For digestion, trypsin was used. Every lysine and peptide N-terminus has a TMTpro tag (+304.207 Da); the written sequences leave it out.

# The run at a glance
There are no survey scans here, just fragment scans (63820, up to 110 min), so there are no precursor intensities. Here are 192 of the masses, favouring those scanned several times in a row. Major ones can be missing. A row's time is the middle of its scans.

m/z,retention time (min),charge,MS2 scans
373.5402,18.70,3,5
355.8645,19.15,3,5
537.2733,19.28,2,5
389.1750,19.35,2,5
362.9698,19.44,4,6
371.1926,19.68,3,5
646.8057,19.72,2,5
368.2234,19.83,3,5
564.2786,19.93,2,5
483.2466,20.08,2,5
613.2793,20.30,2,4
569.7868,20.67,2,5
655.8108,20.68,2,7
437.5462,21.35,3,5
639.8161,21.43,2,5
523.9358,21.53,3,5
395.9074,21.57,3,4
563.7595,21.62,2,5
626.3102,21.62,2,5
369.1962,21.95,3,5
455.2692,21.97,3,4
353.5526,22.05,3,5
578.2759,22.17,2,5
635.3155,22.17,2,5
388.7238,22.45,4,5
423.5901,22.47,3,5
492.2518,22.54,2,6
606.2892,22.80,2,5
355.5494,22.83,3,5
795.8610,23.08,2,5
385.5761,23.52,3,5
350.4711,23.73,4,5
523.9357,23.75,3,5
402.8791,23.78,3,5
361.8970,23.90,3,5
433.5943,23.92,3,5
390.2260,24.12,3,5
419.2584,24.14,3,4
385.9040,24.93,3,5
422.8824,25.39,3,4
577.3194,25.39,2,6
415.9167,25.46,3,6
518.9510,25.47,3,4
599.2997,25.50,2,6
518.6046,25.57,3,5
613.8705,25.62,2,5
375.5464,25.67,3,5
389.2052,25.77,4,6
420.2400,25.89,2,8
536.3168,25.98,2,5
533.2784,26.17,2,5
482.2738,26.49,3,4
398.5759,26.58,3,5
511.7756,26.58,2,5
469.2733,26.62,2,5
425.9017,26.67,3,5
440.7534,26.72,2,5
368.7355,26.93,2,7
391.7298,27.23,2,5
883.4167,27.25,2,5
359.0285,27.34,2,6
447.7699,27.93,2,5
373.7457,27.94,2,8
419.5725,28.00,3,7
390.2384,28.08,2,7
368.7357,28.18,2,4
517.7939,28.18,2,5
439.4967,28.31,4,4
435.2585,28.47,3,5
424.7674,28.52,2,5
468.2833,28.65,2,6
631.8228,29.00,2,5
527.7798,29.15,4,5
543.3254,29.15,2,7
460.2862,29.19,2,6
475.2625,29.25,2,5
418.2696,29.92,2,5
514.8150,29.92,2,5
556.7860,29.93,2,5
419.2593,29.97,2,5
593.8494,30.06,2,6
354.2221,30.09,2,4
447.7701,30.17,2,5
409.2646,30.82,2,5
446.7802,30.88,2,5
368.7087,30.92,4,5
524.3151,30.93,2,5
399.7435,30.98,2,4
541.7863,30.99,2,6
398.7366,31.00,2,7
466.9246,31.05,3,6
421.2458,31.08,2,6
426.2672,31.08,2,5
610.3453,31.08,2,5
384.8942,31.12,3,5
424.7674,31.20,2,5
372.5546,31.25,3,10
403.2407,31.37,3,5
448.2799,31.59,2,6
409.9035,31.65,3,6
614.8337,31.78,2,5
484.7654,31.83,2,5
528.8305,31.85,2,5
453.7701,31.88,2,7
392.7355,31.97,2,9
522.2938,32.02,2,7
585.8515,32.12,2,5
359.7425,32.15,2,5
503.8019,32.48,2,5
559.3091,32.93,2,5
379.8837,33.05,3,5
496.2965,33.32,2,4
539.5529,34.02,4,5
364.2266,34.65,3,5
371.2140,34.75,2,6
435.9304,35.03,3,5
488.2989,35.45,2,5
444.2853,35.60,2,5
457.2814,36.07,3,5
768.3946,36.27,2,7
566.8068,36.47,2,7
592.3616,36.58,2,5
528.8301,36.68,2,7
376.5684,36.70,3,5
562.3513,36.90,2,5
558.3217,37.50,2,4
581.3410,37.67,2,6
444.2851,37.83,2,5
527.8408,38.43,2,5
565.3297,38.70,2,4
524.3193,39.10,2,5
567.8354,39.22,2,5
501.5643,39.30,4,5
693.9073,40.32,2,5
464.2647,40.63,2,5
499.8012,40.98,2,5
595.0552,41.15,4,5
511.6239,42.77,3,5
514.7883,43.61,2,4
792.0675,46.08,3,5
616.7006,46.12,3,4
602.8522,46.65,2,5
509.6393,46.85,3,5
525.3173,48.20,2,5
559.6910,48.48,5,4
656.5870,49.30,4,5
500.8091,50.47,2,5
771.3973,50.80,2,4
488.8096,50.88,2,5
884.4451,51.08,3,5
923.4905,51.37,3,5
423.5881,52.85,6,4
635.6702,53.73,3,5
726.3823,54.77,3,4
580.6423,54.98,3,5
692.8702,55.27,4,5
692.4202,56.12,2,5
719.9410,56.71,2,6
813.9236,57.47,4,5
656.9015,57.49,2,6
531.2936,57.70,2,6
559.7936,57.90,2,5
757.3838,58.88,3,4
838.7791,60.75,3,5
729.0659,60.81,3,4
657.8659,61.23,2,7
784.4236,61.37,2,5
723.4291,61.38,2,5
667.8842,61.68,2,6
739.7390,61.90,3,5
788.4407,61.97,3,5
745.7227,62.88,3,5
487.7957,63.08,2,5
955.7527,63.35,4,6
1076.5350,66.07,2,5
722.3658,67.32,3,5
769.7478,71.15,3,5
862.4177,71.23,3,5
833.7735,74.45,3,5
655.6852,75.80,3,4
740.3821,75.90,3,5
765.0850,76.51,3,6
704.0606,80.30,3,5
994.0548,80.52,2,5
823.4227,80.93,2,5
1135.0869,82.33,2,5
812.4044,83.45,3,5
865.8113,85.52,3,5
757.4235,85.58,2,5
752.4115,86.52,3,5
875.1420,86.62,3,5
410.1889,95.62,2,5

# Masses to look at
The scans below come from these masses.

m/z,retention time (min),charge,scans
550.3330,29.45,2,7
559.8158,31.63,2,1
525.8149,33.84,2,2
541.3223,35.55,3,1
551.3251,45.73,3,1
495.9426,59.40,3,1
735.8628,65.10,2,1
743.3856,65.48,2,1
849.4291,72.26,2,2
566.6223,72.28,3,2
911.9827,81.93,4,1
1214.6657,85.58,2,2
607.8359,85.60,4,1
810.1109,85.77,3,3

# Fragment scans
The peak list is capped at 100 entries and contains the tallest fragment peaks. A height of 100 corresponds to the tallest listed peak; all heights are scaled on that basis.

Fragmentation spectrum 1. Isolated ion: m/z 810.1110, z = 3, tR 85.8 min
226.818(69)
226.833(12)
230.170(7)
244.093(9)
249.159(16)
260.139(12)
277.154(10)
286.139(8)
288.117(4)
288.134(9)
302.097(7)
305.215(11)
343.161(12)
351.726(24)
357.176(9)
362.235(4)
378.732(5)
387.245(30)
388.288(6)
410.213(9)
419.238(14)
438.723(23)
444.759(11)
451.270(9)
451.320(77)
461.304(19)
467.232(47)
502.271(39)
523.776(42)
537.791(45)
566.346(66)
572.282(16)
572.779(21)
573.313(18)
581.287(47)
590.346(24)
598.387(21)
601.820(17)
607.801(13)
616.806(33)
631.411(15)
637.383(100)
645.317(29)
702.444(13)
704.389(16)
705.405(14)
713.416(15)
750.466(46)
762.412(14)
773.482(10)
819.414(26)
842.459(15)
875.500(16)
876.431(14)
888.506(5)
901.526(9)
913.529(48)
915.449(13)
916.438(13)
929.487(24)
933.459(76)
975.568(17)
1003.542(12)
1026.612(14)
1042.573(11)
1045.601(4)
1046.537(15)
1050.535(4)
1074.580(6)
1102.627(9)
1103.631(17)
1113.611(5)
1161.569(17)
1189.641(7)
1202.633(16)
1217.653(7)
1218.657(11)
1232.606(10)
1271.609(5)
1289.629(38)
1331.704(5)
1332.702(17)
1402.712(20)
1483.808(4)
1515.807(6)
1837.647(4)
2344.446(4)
Candidate sequences:
1. GVENDGGLDAGLIYLADK (99%)
Assigned peaks: y1 451.320 | y2 566.346 | y3 637.383 | y4 750.466 | y5 913.529 | y6 1026.612 | b1 362.235 | b2 461.304 | b3 590.346 | b4 704.389 | b5 819.414 | b6 876.431 | b7 933.459 | b8 1046.537 | b9 1161.569 | b10 1232.606 | b11 1289.629 | b12 1402.712 | b13 1515.807 | b7-H2O 915.449 | b7-NH3 916.438 | b11-H2O 1271.609 | int(DAG) 244.093 | int(GLD) 286.139 | int(VEN) 343.161 | int(GLDA) 357.176 | tag ion 305.215

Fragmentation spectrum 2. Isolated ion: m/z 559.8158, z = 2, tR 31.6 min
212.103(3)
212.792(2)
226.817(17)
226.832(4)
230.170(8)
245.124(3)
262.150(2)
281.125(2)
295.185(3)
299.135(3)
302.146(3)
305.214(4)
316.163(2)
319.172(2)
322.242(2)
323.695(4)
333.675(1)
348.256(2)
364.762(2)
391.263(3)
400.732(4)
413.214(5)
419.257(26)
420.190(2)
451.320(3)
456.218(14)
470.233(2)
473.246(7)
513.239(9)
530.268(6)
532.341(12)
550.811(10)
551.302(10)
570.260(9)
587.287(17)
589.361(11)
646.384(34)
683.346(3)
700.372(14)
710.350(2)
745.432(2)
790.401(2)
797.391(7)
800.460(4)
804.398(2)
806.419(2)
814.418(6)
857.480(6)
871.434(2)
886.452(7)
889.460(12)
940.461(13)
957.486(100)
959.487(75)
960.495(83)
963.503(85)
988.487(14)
Candidate sequences:
1. NIGGPGGSR (99%)
Assigned peaks: y2 262.150 | y3 319.172 | y5 473.246 | y6 530.268 | y7 587.287 | y8 700.372 | b1 419.257 | b2 532.341 | b3 589.361 | b4 646.384 | b6 800.460 | b7 857.480 | y2-NH3 245.124 | y3-NH3 302.146 | y5-NH3 456.218 | y6-NH3 513.239 | y7-NH3 570.260 | y8-NH3 683.346 | a1 391.263 | parent-H2O++ 550.811 | parent-NH3++ 551.302 | int(GGP) 212.103 | int(PGGS) 299.135 | tag ion 305.214

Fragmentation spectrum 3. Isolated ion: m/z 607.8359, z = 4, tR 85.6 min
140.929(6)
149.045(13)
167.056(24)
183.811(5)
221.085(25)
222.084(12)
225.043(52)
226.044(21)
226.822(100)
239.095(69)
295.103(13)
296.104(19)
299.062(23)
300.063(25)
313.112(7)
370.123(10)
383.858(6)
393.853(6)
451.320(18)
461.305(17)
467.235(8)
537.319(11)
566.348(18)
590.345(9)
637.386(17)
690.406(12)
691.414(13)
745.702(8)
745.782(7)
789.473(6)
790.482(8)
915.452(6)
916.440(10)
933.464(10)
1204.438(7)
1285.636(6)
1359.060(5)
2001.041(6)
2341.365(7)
The same neutral mass as scan 1, in a different charge state and at about the same time. Shared peaks include that scan's b2, b3, b7, y1, y2 and y3.
Candidate sequences:
1. GVENDGGLDAGLIYLADK (90%)
Assigned peaks: y1 451.320 | y2 566.348 | y3 637.386 | b2 461.305 | b3 590.345 | b7 933.464 | b7-H2O 915.452 | b7-NH3 916.440

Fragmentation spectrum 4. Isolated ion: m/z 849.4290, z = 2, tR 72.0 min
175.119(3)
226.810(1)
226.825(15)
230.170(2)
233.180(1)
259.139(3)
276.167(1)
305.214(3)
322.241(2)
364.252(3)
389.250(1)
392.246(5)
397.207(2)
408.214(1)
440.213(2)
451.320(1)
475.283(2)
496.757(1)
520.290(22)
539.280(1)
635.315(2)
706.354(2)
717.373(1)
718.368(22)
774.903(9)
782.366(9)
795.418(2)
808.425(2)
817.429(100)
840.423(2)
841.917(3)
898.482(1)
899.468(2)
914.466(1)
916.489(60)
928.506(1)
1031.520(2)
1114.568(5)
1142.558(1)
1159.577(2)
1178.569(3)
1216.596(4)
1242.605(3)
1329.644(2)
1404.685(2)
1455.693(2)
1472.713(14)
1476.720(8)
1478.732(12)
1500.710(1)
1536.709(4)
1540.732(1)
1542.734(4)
Candidate sequences:
1. SM[+15.9949]QDPIADMLTR (99%)
Assigned peaks: y1 175.119 | y2 276.167 | y3 389.250 | y4 520.290 | y5 635.315 | y6 706.354 | y8 916.489 | y9 1031.520 | y10 1159.577 | b1 392.246 | b2 539.280 | b4 782.366 | b8 1178.569 | y2-NH3 259.139 | y8-H2O 898.482 | y8-NH3 899.468 | y10-NH3 1142.558 | y11-CH4SO 1242.605 | b2-CH4SO 475.283 | b4-CH4SO 718.368 | b6-CH4SO 928.506 | b8-CH4SO 1114.568 | b10-H2O 1404.685 | a1 364.252 | parent-CH4SO++ 817.429 | parent-H2O++ 840.423 | int(DPIA) 397.207 | tag ion 305.214

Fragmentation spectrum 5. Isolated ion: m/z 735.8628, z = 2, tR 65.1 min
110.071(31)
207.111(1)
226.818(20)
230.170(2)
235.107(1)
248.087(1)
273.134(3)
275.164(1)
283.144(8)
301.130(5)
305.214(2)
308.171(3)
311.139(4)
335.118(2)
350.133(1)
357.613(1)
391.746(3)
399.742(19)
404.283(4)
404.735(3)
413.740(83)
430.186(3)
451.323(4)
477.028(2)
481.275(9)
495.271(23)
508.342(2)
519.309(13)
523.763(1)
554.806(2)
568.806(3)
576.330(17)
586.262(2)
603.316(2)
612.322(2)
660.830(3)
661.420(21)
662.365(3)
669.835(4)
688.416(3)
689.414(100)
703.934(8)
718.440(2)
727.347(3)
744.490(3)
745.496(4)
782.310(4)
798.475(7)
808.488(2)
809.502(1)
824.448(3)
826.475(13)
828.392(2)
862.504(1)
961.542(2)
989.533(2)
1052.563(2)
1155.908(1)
Candidate sequences:
1. VDGLHYFSDN (99%)
Assigned peaks: y2 248.087 | y3 335.118 | y6 782.310 | b1 404.283 | b2 519.309 | b3 576.330 | b4 689.414 | b5 826.475 | b5++ 413.740 | b6 989.533 | b6++ 495.271 | b7++ 568.806 | b8++ 612.322 | b9++ 669.835 | b5-H2O++ 404.735 | b8-H2O++ 603.316 | b9-H2O++ 660.830 | a4 661.420 | a5 798.475 | a6 961.542 | parent-NH3++ 727.347 | int(FS-CO) 207.111 | int(FS) 235.107 | int(HY-CO) 273.134 | int(YF-CO) 283.144 | int(HY) 301.130 | int(GLH) 308.171 | int(YF) 311.139 | int(FSD) 350.133 | immonium H 110.071 | tag ion 305.214

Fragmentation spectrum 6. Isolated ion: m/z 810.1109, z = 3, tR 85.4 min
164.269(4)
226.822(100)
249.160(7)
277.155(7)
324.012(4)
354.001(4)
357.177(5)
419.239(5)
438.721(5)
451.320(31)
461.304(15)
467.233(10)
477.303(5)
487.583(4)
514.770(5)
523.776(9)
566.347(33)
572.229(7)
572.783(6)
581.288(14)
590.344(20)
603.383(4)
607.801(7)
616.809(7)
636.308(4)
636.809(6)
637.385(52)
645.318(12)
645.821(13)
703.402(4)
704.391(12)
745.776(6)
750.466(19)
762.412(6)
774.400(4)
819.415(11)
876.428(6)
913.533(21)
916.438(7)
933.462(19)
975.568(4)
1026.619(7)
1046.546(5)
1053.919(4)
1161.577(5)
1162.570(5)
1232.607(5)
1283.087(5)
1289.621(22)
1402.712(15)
The same precursor as scan 1 and at about the same time. Shared peaks include that scan's b11, b12, y1, y2, y3, y4, y5 and y6.
Candidate sequences:
1. GVENDGGLDAGLIYLADK (99%)
Assigned peaks: y1 451.320 | y2 566.347 | y3 637.385 | y4 750.466 | y5 913.533 | y6 1026.619 | b2 461.304 | b3 590.344 | b4 704.391 | b5 819.415 | b6 876.428 | b7 933.462 | b8 1046.546 | b9 1161.577 | b10 1232.607 | b11 1289.621 | b12 1402.712 | b7-NH3 916.438 | int(IY-CO) 249.160 | int(IY) 277.155 | int(GLDA) 357.177

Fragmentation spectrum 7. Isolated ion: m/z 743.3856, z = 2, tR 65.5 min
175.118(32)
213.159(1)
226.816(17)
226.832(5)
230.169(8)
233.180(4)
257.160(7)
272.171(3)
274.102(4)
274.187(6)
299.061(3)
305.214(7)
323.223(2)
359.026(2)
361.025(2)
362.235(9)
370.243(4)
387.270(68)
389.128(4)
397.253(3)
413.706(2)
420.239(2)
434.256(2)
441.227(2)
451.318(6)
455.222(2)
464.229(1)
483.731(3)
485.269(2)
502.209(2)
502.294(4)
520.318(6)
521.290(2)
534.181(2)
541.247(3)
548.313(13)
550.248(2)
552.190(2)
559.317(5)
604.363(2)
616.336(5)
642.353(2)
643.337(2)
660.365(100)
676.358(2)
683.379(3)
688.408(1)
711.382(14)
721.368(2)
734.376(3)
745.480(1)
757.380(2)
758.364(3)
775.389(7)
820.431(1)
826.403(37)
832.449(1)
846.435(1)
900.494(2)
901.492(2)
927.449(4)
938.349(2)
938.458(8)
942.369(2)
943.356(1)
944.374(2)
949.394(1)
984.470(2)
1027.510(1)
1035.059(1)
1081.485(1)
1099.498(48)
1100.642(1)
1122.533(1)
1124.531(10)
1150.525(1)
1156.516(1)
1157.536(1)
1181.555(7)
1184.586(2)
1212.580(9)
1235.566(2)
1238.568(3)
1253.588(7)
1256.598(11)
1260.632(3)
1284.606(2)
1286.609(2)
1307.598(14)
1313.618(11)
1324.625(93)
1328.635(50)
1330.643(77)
Candidate sequences:
1. GWYDTGDIVR (99%)
Assigned peaks: y1 175.118 | y2 274.187 | y3 387.270 | y4 502.294 | y5 559.317 | y6 660.365 | y7 775.389 | y8 938.458 | y9 1124.531 | b1 362.235 | b2 548.313 | b3 711.382 | b4 826.403 | b5 927.449 | b6 984.470 | b7 1099.498 | b8 1212.580 | y2-NH3 257.160 | y3-NH3 370.243 | y4-NH3 485.269 | y6-H2O 642.353 | y6-NH3 643.337 | y7-H2O 757.380 | y7-NH3 758.364 | b7-H2O 1081.485 | a2 520.318 | a3 683.379 | a8 1184.586 | parent-H2O++ 734.376 | int(IV) 213.159 | int(DTG) 274.102 | int(DTGD) 389.128 | tag ion 305.214

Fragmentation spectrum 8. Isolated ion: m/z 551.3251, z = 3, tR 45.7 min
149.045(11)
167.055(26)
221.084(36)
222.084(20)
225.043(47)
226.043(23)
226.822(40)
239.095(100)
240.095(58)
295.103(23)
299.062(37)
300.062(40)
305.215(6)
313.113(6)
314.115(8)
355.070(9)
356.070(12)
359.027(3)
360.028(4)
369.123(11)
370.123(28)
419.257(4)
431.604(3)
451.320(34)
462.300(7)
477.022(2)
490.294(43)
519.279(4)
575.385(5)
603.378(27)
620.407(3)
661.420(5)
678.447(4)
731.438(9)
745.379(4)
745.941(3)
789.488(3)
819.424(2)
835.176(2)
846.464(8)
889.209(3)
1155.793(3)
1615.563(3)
Candidate sequences:
1. GGALQDQQVK (99%)
Assigned peaks: y1 451.320 | y3 678.447 | b2 419.257 | b3 490.294 | b4 603.378 | b5 731.438 | b6 846.464 | y3-NH3 661.420 | a3 462.300 | a4 575.385 | tag ion 305.215

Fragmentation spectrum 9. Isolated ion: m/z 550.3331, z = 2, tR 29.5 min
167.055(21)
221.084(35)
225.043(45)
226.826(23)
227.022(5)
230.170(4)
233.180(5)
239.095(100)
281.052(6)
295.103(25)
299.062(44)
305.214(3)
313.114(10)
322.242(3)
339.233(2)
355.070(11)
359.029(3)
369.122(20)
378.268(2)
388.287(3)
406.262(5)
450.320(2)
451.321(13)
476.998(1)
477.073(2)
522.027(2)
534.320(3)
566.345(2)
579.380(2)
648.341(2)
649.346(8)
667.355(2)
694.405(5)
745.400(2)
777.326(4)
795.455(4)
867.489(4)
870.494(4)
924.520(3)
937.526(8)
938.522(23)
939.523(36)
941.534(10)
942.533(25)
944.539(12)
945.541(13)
Candidate sequences: unknown

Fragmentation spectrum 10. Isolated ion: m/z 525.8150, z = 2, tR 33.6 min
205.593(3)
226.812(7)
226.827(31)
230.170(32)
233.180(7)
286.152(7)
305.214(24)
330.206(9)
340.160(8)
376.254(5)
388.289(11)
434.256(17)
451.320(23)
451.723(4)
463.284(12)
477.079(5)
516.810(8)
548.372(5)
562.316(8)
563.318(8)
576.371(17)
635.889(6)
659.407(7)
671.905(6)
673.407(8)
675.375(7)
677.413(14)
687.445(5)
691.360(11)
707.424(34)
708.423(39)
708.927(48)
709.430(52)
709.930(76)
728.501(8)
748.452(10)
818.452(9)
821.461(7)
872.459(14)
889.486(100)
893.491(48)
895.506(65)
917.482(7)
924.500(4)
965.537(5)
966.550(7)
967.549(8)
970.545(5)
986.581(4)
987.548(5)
Candidate sequences:
1. ASITAQR (90%)
Assigned peaks: y6 675.375 | b1 376.254 | b2 463.284 | b3 576.371 | b4 677.413 | b5 748.452 | y2-NH3 286.152 | b4-H2O 659.407 | a3 548.372 | parent-H2O++ 516.810 | tag ion 305.214

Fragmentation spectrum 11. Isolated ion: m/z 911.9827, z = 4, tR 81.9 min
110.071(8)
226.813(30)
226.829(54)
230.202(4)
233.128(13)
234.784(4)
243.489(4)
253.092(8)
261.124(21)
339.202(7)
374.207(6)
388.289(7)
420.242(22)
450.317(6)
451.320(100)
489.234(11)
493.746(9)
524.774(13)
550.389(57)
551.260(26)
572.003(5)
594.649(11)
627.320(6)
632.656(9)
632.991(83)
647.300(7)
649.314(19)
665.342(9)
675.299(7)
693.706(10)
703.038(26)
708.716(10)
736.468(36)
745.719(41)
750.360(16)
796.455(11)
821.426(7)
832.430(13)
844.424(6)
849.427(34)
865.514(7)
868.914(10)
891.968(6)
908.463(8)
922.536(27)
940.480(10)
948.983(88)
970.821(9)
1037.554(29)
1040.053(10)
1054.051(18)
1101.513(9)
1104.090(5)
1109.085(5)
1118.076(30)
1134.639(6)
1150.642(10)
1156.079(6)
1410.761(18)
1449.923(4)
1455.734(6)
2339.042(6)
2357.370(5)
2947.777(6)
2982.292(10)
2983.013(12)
Candidate sequences:
1. N[+0.9840]NDTVHDFTKDPIQPYIDGEWVK (98%)
Assigned peaks: y1 451.320 | y2 550.389 | y3 736.468 | y4 865.514 | y5 922.536 | y6 1037.554 | y7 1150.642 | y9 1410.761 | b1 420.242 | b3 649.314 | b4 750.360 | b5 849.427 | b6++ 493.746 | b7 1101.513 | b7++ 551.260 | b10+++ 594.649 | b11++ 948.983 | b11+++ 632.991 | b12+++ 665.342 | b13++ 1054.051 | b13+++ 703.038 | b14++ 1118.076 | b14+++ 745.719 | b16+++ 832.430 | b18+++ 908.463 | b14-H2O++ 1109.085 | int(PY-CO) 233.128 | int(HD) 253.092 | int(PY) 261.124 | int(PIQ) 339.202 | int(PYI) 374.207 | int(PYID) 489.234 | int(PYIDGE) 675.299 | int(DFTK) 796.455 | immonium H 110.071

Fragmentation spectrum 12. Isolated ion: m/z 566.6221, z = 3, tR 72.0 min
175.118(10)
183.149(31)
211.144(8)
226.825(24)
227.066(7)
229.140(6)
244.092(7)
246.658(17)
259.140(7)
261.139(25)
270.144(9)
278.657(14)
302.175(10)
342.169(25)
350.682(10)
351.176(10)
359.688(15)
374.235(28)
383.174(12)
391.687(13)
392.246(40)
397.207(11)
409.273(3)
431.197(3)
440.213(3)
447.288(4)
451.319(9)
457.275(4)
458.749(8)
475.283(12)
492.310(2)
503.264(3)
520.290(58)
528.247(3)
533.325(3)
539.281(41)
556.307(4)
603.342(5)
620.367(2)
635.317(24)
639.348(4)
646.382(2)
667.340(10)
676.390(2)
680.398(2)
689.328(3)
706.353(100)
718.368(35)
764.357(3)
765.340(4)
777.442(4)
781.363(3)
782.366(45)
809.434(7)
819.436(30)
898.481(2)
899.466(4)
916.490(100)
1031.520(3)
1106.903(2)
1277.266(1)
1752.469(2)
Same neutral mass as scan 4, at another charge and at about the same time. Recurring here: that scan's b2, b4, y1, y4, y5, y6, y8 and y9.
Candidate sequences:
1. SM[+15.9949]QDPIADMLTR (99%)
Assigned peaks: y1 175.118 | y4 520.290 | y5 635.317 | y6 706.353 | y7 819.436 | y8 916.490 | y8++ 458.749 | y9 1031.520 | b1 392.246 | b2 539.281 | b3 667.340 | b4 782.366 | y2-NH3 259.140 | y4-NH3 503.264 | y6-NH3 689.328 | y8-H2O 898.481 | y8-NH3 899.466 | b2-CH4SO 475.283 | b3-CH4SO 603.342 | b4-CH4SO 718.368 | b4-H2O 764.357 | b4-NH3 765.340 | a3 639.348 | int(PI-CO) 183.149 | int(PI) 211.144 | int(QD) 244.092 | int(DPIA) 397.207 | int(IADM) 431.197 | int(PIADM) 528.247

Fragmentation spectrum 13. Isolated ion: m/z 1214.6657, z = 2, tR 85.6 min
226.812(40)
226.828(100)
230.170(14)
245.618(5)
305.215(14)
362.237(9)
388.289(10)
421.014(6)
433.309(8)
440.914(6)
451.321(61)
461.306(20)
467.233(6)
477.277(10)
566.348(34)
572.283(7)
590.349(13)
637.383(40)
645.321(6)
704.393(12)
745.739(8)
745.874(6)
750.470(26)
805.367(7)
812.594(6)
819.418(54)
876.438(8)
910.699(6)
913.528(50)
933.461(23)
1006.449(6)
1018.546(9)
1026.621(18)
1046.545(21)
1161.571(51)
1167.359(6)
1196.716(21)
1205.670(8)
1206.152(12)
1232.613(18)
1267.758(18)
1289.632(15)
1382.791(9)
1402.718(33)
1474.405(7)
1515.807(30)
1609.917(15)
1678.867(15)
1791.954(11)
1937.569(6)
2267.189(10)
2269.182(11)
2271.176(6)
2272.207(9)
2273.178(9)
Same neutral mass as scan 3, in a different charge state and at about the same time. Recurring here: that scan's b2, b3, b7, y1, y2 and y3.
Candidate sequences:
1. GVENDGGLDAGLIYLADK (99%)
Assigned peaks: y1 451.321 | y2 566.348 | y3 637.383 | y4 750.470 | y5 913.528 | y6 1026.621 | y8 1196.716 | y9 1267.758 | y10 1382.791 | y13 1609.917 | b1 362.237 | b2 461.306 | b3 590.349 | b4 704.393 | b5 819.418 | b6 876.438 | b7 933.461 | b8 1046.545 | b9 1161.571 | b10 1232.613 | b11 1289.632 | b12 1402.718 | b13 1515.807 | b14 1678.867 | b15 1791.954 | a2 433.309 | a8 1018.546 | parent-H2O++ 1205.670 | parent-NH3++ 1206.152 | tag ion 305.215

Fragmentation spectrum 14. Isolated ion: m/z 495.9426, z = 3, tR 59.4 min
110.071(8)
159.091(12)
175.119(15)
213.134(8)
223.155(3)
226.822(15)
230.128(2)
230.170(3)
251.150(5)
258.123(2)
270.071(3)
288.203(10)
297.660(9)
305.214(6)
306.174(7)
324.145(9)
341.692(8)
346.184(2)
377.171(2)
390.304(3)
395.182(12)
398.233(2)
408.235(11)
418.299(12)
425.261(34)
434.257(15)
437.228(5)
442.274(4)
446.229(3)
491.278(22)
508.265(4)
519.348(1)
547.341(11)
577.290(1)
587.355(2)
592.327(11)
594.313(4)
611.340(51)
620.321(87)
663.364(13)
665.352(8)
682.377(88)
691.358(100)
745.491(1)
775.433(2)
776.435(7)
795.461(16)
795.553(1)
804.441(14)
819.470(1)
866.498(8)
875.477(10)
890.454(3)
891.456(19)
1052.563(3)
Candidate sequences:
1. EGEAIAWHLR (99%)
Assigned peaks: y1 175.119 | y2 288.203 | y3 425.261 | y3++ 213.134 | y4 611.340 | y4++ 306.174 | y5 682.377 | y5++ 341.692 | y6 795.461 | y6++ 398.233 | y7 866.498 | y9 1052.563 | b1 434.257 | b2 491.278 | b3 620.321 | b4 691.358 | b5 804.441 | b6 875.477 | y3-NH3 408.235 | y4-NH3 594.313 | y4-NH3++ 297.660 | y5-NH3 665.352 | a3 592.327 | a4 663.364 | int(HL-CO) 223.155 | int(AW-CO) 230.128 | int(HL) 251.150 | int(AW) 258.123 | int(WH) 324.145 | int(AWH) 395.182 | int(WHL) 437.228 | int(IAWH) 508.265 | immonium H 110.071 | immonium W 159.091 | tag ion 305.214

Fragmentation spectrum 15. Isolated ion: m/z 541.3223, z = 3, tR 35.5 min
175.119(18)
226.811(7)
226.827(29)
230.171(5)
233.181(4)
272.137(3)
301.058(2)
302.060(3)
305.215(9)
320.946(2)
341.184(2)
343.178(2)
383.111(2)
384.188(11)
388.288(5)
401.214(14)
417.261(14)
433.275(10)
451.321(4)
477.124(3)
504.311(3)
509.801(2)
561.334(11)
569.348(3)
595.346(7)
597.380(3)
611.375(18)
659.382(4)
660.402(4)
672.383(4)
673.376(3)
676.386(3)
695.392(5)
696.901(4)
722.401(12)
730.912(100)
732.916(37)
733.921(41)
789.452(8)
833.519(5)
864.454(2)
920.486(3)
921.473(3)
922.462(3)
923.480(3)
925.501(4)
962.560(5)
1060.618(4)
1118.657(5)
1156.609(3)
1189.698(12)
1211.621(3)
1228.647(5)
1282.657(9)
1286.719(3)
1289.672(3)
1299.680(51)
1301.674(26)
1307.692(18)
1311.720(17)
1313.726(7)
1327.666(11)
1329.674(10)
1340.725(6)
Candidate sequences:
1. QAGVEKPER (99%)
Assigned peaks: y1 175.119 | y3 401.214 | y4 833.519 | y4++ 417.261 | y5 962.560 | y7 1118.657 | y8 1189.698 | y8++ 595.346 | b1 433.275 | b2 504.311 | b3 561.334 | b4 660.402 | b5 789.452 | b6++ 611.375 | y3-NH3 384.188 | tag ion 305.215

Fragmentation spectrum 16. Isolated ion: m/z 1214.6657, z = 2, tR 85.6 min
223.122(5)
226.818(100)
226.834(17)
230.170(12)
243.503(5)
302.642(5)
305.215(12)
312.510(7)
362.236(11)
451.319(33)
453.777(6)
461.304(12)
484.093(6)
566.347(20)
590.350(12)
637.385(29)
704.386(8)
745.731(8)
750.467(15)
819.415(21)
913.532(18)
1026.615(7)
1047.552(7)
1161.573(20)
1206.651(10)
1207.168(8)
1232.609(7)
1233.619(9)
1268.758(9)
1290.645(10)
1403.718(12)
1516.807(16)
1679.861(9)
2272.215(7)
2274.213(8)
The same precursor as scan 13 and at about the same time. Shared peaks include scan 13's b9, b10, y1, y2, y3, y4, y5 and y6.
Candidate sequences:
1. GVENDGGLDAGLIYLADK (99%)
Assigned peaks: y1 451.319 | y2 566.347 | y3 637.385 | y4 750.467 | y5 913.532 | y6 1026.615 | b1 362.236 | b2 461.304 | b3 590.350 | b4 704.386 | b5 819.415 | b9 1161.573 | b10 1232.609 | tag ion 305.215 | b10 isotope 1233.619

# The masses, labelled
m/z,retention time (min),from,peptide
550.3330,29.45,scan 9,unassigned
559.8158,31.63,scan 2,NIGGPGGSR
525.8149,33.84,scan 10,ASITAQR
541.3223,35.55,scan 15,QAGVEKPER
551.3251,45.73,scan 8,GGALQDQQVK
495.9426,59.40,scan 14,EGEAIAWHLR
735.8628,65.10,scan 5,VDGLHYFSDN
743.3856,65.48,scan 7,GWYDTGDIVR
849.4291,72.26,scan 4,SM[+15.9949]QDPIADMLTR
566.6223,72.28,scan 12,SM[+15.9949]QDPIADMLTR
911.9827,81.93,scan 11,N[+0.9840]NDTVHDFTKDPIQPYIDGEWVK
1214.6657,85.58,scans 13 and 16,GVENDGGLDAGLIYLADK
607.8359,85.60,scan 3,GVENDGGLDAGLIYLADK
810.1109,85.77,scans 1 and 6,GVENDGGLDAGLIYLADK